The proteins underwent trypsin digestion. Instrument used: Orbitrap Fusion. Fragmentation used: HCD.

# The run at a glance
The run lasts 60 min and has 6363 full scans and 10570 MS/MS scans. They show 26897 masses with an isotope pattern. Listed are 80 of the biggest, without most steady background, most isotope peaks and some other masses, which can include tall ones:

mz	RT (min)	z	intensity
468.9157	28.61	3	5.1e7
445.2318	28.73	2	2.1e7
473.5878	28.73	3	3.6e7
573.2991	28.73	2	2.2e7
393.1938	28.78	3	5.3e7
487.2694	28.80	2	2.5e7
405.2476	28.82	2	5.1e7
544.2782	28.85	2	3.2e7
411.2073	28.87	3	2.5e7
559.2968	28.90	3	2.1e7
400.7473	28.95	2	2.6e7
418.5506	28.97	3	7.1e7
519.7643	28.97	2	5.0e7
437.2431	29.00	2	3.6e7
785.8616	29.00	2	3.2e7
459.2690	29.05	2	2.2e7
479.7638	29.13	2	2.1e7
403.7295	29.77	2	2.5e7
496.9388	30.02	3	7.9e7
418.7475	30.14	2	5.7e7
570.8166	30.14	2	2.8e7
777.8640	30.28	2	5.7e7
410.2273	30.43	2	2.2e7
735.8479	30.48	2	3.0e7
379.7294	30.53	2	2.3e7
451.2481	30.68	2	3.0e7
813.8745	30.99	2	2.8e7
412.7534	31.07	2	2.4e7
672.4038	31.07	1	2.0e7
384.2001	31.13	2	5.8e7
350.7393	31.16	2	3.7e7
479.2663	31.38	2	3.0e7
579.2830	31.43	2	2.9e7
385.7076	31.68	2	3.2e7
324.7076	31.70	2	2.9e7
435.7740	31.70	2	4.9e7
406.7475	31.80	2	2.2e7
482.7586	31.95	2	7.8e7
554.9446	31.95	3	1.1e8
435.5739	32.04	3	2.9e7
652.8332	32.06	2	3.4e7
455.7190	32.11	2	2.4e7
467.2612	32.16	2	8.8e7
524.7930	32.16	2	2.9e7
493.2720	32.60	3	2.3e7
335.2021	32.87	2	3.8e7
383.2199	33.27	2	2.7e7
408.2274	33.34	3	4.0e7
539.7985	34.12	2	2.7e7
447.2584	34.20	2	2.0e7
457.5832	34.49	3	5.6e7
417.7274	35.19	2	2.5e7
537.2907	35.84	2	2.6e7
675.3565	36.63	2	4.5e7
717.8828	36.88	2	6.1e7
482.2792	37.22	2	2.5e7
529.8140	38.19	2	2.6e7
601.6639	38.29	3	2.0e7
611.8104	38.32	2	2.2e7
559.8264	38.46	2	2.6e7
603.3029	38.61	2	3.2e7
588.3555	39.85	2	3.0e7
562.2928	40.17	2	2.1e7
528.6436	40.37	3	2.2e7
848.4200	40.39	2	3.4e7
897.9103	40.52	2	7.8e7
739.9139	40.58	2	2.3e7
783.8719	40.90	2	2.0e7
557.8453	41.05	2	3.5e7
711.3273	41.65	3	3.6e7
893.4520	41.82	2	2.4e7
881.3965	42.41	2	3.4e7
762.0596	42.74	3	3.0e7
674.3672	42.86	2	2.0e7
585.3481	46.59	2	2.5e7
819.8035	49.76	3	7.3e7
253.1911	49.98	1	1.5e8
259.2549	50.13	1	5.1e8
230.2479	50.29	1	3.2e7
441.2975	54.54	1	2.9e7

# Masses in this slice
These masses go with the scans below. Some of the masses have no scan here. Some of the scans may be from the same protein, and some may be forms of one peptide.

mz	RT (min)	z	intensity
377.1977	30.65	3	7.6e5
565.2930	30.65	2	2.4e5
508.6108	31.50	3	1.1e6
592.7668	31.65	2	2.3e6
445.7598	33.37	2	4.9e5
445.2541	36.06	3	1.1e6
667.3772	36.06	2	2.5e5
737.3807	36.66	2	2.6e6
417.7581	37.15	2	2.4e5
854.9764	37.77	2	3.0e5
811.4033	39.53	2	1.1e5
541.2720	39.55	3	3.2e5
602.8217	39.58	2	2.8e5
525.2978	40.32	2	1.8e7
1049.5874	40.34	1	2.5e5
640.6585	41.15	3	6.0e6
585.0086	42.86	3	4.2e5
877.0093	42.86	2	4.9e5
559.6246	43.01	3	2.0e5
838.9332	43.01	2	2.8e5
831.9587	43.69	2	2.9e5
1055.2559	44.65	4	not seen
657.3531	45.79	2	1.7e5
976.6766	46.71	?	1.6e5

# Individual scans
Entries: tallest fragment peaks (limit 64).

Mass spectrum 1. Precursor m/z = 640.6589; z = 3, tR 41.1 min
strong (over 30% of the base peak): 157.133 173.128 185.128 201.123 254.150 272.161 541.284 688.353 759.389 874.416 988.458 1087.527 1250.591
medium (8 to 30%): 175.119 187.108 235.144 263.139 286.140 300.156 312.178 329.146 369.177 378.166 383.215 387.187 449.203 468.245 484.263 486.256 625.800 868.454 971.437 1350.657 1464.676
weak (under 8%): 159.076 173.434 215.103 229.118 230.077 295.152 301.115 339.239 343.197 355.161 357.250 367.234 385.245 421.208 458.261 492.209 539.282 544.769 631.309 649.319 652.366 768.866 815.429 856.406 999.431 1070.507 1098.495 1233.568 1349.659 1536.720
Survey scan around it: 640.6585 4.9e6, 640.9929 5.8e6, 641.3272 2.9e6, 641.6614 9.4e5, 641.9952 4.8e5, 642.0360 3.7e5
Labelled peaks:
mz,ion
175.119,y1
312.178,y2
383.215,y3
484.263,y4
541.284,y5
688.353,y6
759.389,y7
874.416,y8
988.458,y9
1087.527,y10
1250.591,y11
625.800,y11++
1349.659,y12
1464.676,y13
185.128,b2
272.161,b3
385.245,b4
295.152,y2-NH3
856.406,y8-H2O
971.437,y9-NH3
1070.507,y10-NH3
1233.568,y11-NH3
254.150,b3-H2O
367.234,b4-H2O
652.366,b7-H2O
815.429,b8-H2O
157.133,a2
357.250,a4
159.076,internal-AS
173.128,internal-SL-CO
187.108,internal-DV-CO
201.123,internal-SL
215.103,internal-DV
230.077,internal-ND
235.144,internal-VY-CO
263.139,internal-VY
286.140,internal-ADV
300.156,internal-LAD
301.115,internal-NDA
329.146,internal-VND
343.197,internal-ASLA
378.166,internal-DVY
387.187,internal-SLAD
449.203,internal-ADVY
492.209,internal-YVND
1350.657,y12 M+1
Candidate peptides:
1. LASLADVYVNDAFGTAHR, 75%
2. another sequence or form, 25%

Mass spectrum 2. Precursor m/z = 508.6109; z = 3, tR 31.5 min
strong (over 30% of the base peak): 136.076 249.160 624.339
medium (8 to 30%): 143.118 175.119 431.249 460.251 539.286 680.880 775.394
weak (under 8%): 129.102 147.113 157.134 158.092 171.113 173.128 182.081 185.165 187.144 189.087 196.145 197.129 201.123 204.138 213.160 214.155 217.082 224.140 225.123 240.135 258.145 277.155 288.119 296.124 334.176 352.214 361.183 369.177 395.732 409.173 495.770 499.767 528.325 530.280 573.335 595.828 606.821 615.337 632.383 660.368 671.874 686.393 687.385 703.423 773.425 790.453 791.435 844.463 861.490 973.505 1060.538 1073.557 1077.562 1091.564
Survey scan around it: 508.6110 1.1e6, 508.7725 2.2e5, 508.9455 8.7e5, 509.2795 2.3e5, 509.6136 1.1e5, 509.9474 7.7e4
Labelled peaks:
mz,ion
175.119,y1
632.383,y5
703.423,y6
352.214,y6++
790.453,y7
395.732,y7++
861.490,y8
431.249,y8++
495.770,y9++
1077.562,y10
539.286,y10++
595.828,y11++
624.339,y12++
680.880,y13++
277.155,b2
334.176,b3
158.092,y1-NH3
528.325,y4-NH3
686.393,y6-NH3
773.425,y7-NH3
844.463,y8-NH3
973.505,y9-NH3
1060.538,y10-NH3
530.280,y10-H2O++
615.337,y12-H2O++
671.874,y13-H2O++
249.160,a2
143.118,internal-IG-CO
171.113,internal-IG
173.128,internal-LS-CO
189.087,internal-ST
201.123,internal-LS
217.082,internal-SE
240.135,internal-GLS-H2O
258.145,internal-GLS
288.119,internal-SEA
136.076,imm. Y
Candidate peptides:
1. YIGLSEASASTIRR, 50%
2. YIGISEASASTIRR, 50%
The sequence fits with Ile and with Leu.

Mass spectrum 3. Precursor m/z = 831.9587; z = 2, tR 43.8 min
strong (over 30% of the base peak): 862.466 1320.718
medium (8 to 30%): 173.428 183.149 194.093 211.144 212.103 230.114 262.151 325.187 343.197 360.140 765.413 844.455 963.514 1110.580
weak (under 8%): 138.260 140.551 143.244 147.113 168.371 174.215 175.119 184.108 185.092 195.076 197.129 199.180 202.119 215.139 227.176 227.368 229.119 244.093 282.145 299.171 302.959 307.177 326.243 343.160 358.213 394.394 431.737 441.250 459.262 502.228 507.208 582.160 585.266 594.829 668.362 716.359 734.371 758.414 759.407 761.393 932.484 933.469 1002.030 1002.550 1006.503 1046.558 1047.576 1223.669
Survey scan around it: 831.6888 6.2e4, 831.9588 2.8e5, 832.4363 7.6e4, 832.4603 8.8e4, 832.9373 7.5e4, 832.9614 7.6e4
Labelled peaks:
mz,ion
147.113,y1
668.362,y6
765.413,y7
862.466,y8
431.737,y8++
963.514,y9
1110.580,y10
1223.669,y11
1320.718,y12
230.114,b2
343.197,b3
844.455,y8-H2O
212.103,b2-H2O
325.187,b3-H2O
202.119,a2
183.149,internal-LP-CO
197.129,internal-TL-H2O
211.144,internal-LP
215.139,internal-TL
358.213,internal-PIF
459.262,internal-PIFT
502.228,internal-PPGSY
Candidate peptides:
1. QTLPIFTPPGSYTLK, 99%

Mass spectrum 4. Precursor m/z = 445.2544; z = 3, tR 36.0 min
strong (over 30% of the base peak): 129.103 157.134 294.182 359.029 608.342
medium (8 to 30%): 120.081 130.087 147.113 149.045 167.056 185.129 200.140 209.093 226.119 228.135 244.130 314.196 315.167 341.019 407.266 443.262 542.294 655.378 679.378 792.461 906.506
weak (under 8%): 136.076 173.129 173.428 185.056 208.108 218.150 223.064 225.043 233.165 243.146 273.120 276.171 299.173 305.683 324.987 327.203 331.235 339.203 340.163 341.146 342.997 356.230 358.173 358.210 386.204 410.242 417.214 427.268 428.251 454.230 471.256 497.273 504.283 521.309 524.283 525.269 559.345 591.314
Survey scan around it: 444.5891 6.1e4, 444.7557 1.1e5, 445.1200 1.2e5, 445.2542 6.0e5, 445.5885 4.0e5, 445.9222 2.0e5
Labelled peaks:
mz,ion
147.113,y1
294.182,y2
407.266,y3
521.309,y4
608.342,y5
679.378,y6
792.461,y7
906.506,y8
185.129,b2
428.251,b4
542.294,b5
655.378,b6
129.103,y1-H2O
130.087,y1-NH3
276.171,y2-H2O
504.283,y4-NH3
591.314,y5-NH3
410.242,b4-H2O
524.283,b5-H2O
525.269,b5-NH3
157.134,a2
200.140,internal-NL-CO
228.135,internal-NL
243.146,internal-KN
244.130,internal-DK
273.120,internal-ASN
299.173,internal-NLA
315.167,internal-SNL
356.230,internal-KNL
358.173,internal-DKN
386.204,internal-NLAS
427.268,internal-KNLA
471.256,internal-LDKN
120.081,imm. F
Candidate peptides:
1. ALDKNLASNLFK, 99%

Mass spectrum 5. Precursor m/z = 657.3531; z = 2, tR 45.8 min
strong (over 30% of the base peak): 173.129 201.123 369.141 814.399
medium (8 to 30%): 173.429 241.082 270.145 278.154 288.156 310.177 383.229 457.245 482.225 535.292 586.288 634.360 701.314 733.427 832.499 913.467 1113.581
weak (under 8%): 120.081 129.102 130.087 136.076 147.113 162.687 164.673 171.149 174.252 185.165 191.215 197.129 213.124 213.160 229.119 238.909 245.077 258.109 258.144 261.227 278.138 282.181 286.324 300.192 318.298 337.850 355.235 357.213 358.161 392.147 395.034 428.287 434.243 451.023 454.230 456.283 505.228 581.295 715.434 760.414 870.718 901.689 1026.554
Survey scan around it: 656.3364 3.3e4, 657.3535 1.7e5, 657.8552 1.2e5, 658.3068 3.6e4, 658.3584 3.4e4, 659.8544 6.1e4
Labelled peaks:
mz,ion
147.113,y1
310.177,y2
457.245,y3
586.288,y4
701.314,y5
814.399,y6
913.467,y7
1026.554,y8
1113.581,y9
201.123,b2
288.156,b3
129.102,y1-H2O
130.087,y1-NH3
270.145,b3-H2O
383.229,b4-H2O
173.129,a2
185.165,internal-LV-CO
213.160,internal-LV
229.119,internal-LD
245.077,internal-DE
282.181,internal-SLV-H2O
300.192,internal-SLV
358.161,internal-LDE
392.147,internal-DEF
505.228,internal-LDEF
120.081,imm. F
136.076,imm. Y
Candidate peptides:
1. SLSLVLDEFYK, 99%

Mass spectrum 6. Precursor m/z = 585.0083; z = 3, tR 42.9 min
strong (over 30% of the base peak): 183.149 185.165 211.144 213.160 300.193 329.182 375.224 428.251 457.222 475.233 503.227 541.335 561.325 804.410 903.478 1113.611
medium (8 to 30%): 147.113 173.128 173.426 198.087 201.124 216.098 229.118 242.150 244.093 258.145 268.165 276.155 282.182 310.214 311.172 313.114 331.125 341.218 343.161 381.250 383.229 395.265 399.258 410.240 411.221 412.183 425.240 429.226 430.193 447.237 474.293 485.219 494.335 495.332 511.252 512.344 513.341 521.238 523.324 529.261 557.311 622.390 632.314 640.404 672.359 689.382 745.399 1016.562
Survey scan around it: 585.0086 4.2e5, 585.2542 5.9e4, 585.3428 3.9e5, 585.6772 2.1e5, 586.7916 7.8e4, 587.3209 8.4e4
Labelled peaks:
mz,ion
147.113,y1
276.155,y2
375.224,y3
474.293,y4
561.325,y5
689.382,y6
804.410,y7
903.478,y8
1016.562,y9
1113.611,y10
557.311,y10++
213.160,b2
341.218,b3
428.251,b4
541.335,b5
640.404,b6
258.145,y2-H2O
672.359,y6-NH3
410.240,b4-H2O
411.221,b4-NH3
523.324,b5-H2O
622.390,b6-H2O
185.165,a2
513.341,a5
173.128,internal-SL-CO
183.149,internal-PI-CO
198.087,internal-QS-H2O
201.124,internal-SL
211.144,internal-PI
216.098,internal-QS
229.118,internal-VE
242.150,internal-LQ
244.093,internal-DQ
282.182,internal-SLV-H2O
300.193,internal-SLV
310.214,internal-LVP
311.172,internal-LQS-H2O
313.114,internal-DQS-H2O
329.182,internal-LQS
331.125,internal-DQS
343.161,internal-VDQ
425.240,internal-PIVD
430.193,internal-VDQS
Candidate peptides:
1. VLQSLVPIVDQSVVEK, 99%

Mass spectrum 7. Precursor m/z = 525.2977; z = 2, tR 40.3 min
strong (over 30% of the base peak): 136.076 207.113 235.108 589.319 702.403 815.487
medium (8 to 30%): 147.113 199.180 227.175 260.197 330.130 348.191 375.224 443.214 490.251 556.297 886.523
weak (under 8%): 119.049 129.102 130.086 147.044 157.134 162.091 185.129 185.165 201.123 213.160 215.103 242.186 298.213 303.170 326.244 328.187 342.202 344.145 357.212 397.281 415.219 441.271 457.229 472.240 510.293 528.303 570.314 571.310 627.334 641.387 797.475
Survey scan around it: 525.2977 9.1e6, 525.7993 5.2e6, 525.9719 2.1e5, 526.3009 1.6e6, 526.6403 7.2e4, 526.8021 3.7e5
Labelled peaks:
mz,ion
147.113,y1
260.197,y2
375.224,y3
490.251,y4
589.319,y5
702.403,y6
815.487,y7
886.523,y8
235.108,b2
348.191,b3
129.102,y1-H2O
130.086,y1-NH3
242.186,y2-H2O
357.212,y3-H2O
472.240,y4-H2O
571.310,y5-H2O
797.475,y7-H2O
207.113,a2
157.134,internal-AL-CO
185.129,internal-AL
185.165,internal-LV-CO
199.180,internal-LL-CO
213.160,internal-LV
215.103,internal-VD
227.175,internal-LL
298.213,internal-ALL
326.244,internal-LLV
328.187,internal-LVD
330.130,internal-VDD
344.145,internal-DDL
397.281,internal-ALLV
441.271,internal-LLVD
443.214,internal-LVDD
136.076,imm. Y
Candidate peptides:
1. YALLVDDLK, 99%

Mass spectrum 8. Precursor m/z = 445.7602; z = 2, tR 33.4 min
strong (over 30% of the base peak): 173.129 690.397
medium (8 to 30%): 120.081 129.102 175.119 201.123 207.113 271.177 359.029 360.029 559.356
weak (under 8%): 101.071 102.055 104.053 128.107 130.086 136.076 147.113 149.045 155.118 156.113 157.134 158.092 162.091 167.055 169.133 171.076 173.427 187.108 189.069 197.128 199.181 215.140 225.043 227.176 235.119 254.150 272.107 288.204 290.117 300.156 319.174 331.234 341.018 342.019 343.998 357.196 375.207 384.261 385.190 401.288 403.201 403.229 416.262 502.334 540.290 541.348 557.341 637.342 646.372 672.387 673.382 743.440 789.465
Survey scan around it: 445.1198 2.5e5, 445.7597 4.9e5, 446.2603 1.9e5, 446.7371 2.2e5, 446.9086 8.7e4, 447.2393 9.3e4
Labelled peaks:
mz,ion
175.119,y1
288.204,y2
401.288,y3
502.334,y4
559.356,y5
690.397,y6
789.465,y7
201.123,b2
158.092,y1-NH3
271.177,y2-NH3
384.261,y3-NH3
541.348,y5-H2O
672.387,y6-H2O
173.129,a2
189.069,internal-MG
197.128,internal-TI-H2O
199.181,internal-II-CO
215.140,internal-TI
227.176,internal-II
272.107,internal-MGT-H2O
290.117,internal-MGT
403.201,internal-MGTI
104.053,imm. M
Candidate peptides:
1. TVMGTIIR, 99%

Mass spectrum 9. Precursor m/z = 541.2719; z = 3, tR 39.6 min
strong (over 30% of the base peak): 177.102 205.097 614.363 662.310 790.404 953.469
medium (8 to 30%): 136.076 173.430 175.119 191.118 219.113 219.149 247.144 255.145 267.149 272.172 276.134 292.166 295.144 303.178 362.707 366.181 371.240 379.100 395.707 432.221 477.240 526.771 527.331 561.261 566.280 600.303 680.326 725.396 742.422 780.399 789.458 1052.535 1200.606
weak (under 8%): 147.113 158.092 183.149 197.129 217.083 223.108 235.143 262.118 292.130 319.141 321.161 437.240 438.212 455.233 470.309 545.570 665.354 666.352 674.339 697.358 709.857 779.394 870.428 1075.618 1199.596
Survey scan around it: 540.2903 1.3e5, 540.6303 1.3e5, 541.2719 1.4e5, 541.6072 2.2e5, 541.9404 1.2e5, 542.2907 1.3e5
Labelled peaks:
mz,ion
175.119,y1
303.178,y3
432.221,y4
561.261,y5
662.310,y6
790.404,y7
395.707,y7++
953.469,y8
477.240,y8++
1052.535,y9
526.771,y9++
1199.596,y10
600.303,y10++
205.097,b2
276.134,b3
158.092,y1-NH3
177.102,a2
191.118,internal-FA-CO
219.113,internal-FA
219.149,internal-FV-CO
247.144,internal-FV
267.149,internal-FF-CO
292.166,internal-YK
295.144,internal-FF
366.181,internal-FAF
136.076,imm. Y
Candidate peptides:
1. GFAFFVYKTEEGAR, 99%

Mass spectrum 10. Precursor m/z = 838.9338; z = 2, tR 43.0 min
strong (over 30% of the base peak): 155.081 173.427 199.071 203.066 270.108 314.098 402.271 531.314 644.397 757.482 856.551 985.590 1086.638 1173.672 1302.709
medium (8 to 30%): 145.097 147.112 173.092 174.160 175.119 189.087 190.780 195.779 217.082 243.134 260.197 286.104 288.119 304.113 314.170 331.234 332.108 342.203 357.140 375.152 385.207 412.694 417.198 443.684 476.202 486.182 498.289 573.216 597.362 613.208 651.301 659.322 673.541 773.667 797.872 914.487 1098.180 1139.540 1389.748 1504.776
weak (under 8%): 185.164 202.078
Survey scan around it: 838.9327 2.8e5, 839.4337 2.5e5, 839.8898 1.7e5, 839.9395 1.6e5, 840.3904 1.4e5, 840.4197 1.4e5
Labelled peaks:
mz,ion
147.112,y1
260.197,y2
331.234,y3
402.271,y4
531.314,y5
644.397,y6
757.482,y7
856.551,y8
985.590,y9
1086.638,y10
1173.672,y11
1302.709,y12
1389.748,y13
1504.776,y14
173.092,b2
288.119,b3
375.152,b4
155.081,b2-H2O
270.108,b3-H2O
357.140,b4-H2O
486.182,b5-H2O
573.216,b6-H2O
145.097,a2
189.087,internal-ST
199.071,internal-TD-H2O
203.066,internal-DS
217.082,internal-TD
243.134,internal-LE
286.104,internal-TDS-H2O
304.113,internal-TDS
314.098,internal-DSE-H2O
314.170,internal-LEA
332.108,internal-DSE
342.203,internal-EVI
385.207,internal-LEAA
417.198,internal-STEV
Candidate peptides:
1. ATDSESTEVILEAALK, 99%

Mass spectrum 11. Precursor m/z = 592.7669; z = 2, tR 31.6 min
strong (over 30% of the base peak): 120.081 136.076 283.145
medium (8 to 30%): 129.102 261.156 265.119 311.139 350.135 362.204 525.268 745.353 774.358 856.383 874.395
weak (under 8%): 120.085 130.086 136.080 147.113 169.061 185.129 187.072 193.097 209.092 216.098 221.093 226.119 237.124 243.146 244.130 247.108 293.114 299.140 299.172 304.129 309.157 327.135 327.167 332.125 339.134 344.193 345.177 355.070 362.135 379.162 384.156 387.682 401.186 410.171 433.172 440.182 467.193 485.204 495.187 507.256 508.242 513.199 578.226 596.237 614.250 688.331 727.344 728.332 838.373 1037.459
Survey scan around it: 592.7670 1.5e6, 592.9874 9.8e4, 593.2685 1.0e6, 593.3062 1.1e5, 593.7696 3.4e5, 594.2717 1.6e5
Labelled peaks:
mz,ion
147.113,y1
261.156,y2
362.204,y3
525.268,y4
688.331,y5
745.353,y6
874.395,y7
1037.459,y8
311.139,b2
440.182,b3
129.102,y1-H2O
130.086,y1-NH3
243.146,y2-H2O
244.130,y2-NH3
344.193,y3-H2O
345.177,y3-NH3
507.256,y4-H2O
508.242,y4-NH3
727.344,y6-H2O
728.332,y6-NH3
856.383,y7-H2O
283.145,a2
169.061,internal-EG-H2O
187.072,internal-EG
193.097,internal-GY-CO
216.098,internal-TN
221.093,internal-GY
237.124,internal-YT-CO
247.108,internal-YT-H2O
265.119,internal-YT
293.114,internal-YE
299.140,internal-YY-CO
327.135,internal-YY
332.125,internal-YEG-H2O
350.135,internal-YEG
379.162,internal-YTN
384.156,internal-GYY
485.204,internal-GYYT
513.199,internal-YEGY
120.081,imm. F
136.076,imm. Y
Candidate peptides:
1. FYEGYYTNK, 99%

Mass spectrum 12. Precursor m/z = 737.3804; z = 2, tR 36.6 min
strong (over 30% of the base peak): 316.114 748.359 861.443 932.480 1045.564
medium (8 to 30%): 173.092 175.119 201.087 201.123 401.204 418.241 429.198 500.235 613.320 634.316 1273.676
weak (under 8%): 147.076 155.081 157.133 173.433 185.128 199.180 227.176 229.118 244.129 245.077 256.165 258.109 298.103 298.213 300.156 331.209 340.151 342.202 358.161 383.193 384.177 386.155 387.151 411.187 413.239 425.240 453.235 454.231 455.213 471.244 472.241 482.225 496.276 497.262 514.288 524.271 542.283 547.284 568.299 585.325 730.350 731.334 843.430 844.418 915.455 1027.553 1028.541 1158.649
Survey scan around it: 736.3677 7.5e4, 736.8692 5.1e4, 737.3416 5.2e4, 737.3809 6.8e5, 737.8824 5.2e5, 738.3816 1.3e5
Labelled peaks:
mz,ion
175.119,y1
331.209,y3
418.241,y4
547.284,y5
634.316,y6
748.359,y7
861.443,y8
932.480,y9
1045.564,y10
1158.649,y11
1273.676,y12
201.087,b2
316.114,b3
429.198,b4
542.283,b5
613.320,b6
730.350,y7-H2O
731.334,y7-NH3
843.430,y8-H2O
844.418,y8-NH3
915.455,y9-NH3
1027.553,y10-H2O
1028.541,y10-NH3
298.103,b3-H2O
411.187,b4-H2O
524.271,b5-H2O
173.092,a2
401.204,a4
514.288,a5
585.325,a6
157.133,internal-LA-CO
185.128,internal-LA
199.180,internal-IL-CO
201.123,internal-N(+0.98)I-CO
227.176,internal-IL
229.118,internal-N(+0.98)I
244.129,internal-SGV
245.077,internal-EN(+0.98)
298.213,internal-ILA
340.151,internal-EN(+0.98)I-H2O
342.202,internal-N(+0.98)IL
358.161,internal-EN(+0.98)I
413.239,internal-N(+0.98)ILA
471.244,internal-EN(+0.98)IL
Candidate peptides:
1. AEN(+0.98)ILAINSESGVR, 99%

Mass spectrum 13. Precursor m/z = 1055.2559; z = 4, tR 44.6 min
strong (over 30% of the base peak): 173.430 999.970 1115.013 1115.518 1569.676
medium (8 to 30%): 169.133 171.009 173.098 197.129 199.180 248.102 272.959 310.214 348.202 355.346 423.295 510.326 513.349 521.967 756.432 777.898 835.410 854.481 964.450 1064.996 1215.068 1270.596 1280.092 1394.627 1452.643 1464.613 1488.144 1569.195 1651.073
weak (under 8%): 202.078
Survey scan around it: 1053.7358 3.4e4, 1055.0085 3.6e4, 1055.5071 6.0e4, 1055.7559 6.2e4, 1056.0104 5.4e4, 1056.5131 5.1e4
Labelled peaks:
mz,ion
513.349,y4
756.432,y6
777.898,y13++
835.410,y14++
964.450,y16++
999.970,y17++
1115.013,y19++
199.180,a2
1115.518,y19++ M+1
Candidate peptides:
1. LIPILLSNMAYADDDETITEAEEDESVPDRDQDLKPR isolated at M+1, 40%
2. LIPILLSN(+0.98)MAYADDDETITEAEEDESVPDRDQDLKPR, 20%
3. another sequence or form, 40%
Deamidation and a 13C precursor both add about 1 Da.

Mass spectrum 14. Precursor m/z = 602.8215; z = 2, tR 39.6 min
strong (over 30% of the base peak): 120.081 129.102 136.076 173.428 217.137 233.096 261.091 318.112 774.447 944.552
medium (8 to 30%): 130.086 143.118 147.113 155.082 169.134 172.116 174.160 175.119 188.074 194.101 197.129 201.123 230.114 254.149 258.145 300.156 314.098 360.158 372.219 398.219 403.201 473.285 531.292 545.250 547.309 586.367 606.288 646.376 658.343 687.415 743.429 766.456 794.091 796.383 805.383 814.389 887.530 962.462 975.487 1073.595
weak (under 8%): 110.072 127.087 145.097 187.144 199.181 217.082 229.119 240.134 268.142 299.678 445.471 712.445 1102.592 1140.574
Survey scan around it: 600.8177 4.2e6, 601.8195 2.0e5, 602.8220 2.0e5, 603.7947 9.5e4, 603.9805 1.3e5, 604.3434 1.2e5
Labelled peaks:
mz,ion
175.119,y1
473.285,y4
586.367,y5
687.415,y6
774.447,y7
887.530,y8
944.552,y9
1073.595,y10
261.091,b2
318.112,b3
233.096,a2
240.134,internal-GLS-H2O
258.145,internal-GLS
300.156,internal-EGL
Candidate peptides:
1. MEGLSTLANLR, 99%
Probable co-eluting peptide: IHFM(+15.99)LSSYAPVISAEK (3+, m/z 603.65): y1 147.113, b3 398.219, b4 545.250, y5 547.309, y6 646.376, b5 658.343, y7 743.429

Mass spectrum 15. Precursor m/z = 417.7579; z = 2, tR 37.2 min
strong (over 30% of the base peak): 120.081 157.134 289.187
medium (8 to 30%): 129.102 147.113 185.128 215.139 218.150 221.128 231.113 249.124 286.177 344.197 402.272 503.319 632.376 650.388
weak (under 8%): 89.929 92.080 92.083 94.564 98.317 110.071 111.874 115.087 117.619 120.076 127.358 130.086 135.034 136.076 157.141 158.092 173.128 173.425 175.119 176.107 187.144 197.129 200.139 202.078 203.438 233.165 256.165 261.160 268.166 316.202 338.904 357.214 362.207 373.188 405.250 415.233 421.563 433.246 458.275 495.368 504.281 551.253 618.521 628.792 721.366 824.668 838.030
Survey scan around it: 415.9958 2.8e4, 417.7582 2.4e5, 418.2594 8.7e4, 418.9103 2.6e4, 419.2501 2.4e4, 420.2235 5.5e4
Labelled peaks:
mz,ion
147.113,y1
218.150,y2
289.187,y3
402.272,y4
503.319,y5
650.388,y6
185.128,b2
433.246,b4
129.102,y1-H2O
130.086,y1-NH3
200.139,y2-H2O
632.376,y6-H2O
415.233,b4-H2O
157.134,a2
405.250,a4
187.144,internal-TL-CO
197.129,internal-TL-H2O
215.139,internal-TL
221.128,internal-FT-CO
231.113,internal-FT-H2O
233.165,internal-LF-CO
249.124,internal-FT
256.165,internal-LAA
261.160,internal-LF
268.166,internal-TLA-H2O
286.177,internal-TLA
344.197,internal-LFT-H2O
357.214,internal-TLAA
362.207,internal-LFT
120.081,imm. F
Candidate peptides:
1. ALFTLAAK, 99%

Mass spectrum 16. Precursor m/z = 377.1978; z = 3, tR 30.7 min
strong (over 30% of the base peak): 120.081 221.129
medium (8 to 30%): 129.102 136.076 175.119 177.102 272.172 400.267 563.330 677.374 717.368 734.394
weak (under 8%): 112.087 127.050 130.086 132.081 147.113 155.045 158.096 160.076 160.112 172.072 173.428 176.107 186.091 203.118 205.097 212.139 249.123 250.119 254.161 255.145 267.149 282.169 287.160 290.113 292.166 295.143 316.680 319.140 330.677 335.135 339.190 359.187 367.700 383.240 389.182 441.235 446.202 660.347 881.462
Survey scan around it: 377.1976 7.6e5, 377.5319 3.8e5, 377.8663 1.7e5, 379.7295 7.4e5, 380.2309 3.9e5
Labelled peaks:
mz,ion
175.119,y1
272.172,y2
400.267,y3
563.330,y4
282.169,y4++
677.374,y5
339.190,y5++
734.394,y6
367.700,y6++
881.462,y7
441.235,y7++
249.123,b2
254.161,y2-H2O
255.145,y2-NH3
383.240,y3-NH3
660.347,y5-NH3
330.677,y5-NH3++
717.368,y6-NH3
359.187,y6-NH3++
221.129,a2
172.072,internal-GN
177.102,internal-FG-CO
205.097,internal-FG
267.149,internal-FF-CO
292.166,internal-YK
295.143,internal-FF
319.140,internal-FGN
335.135,internal-GNY
112.087,imm. R-NH3
120.081,imm. F
136.076,imm. Y
Candidate peptides:
1. TFFGNYKPR, 99%

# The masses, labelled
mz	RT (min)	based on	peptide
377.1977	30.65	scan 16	TFFGNYKPR
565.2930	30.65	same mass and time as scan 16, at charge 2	TFFGNYKPR
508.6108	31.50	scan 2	YIGLSEASASTIRR (I or L uncertain)
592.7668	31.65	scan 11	FYEGYYTNK
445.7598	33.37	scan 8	TVMGTIIR
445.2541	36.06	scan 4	ALDKNLASNLFK
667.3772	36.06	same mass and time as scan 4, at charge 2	ALDKNLASNLFK
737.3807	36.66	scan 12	AEN(+0.98)ILAINSESGVR
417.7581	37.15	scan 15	ALFTLAAK
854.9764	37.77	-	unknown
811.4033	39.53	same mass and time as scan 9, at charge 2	GFAFFVYKTEEGAR
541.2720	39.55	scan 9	GFAFFVYKTEEGAR
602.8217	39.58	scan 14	MEGLSTLANLR
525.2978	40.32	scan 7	YALLVDDLK
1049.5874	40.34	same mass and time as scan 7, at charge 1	YALLVDDLK
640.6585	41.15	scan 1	LASLADVYVNDAFGTAHR (uncertain)
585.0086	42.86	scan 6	VLQSLVPIVDQSVVEK
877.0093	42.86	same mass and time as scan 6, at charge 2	VLQSLVPIVDQSVVEK
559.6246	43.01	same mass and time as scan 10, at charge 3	ATDSESTEVILEAALK
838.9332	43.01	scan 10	ATDSESTEVILEAALK
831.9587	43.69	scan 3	QTLPIFTPPGSYTLK
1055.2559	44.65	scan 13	LIPILLSNMAYADDDETITEAEEDESVPDRDQDLKPR isolated at M+1 (only a guess)
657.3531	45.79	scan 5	SLSLVLDEFYK
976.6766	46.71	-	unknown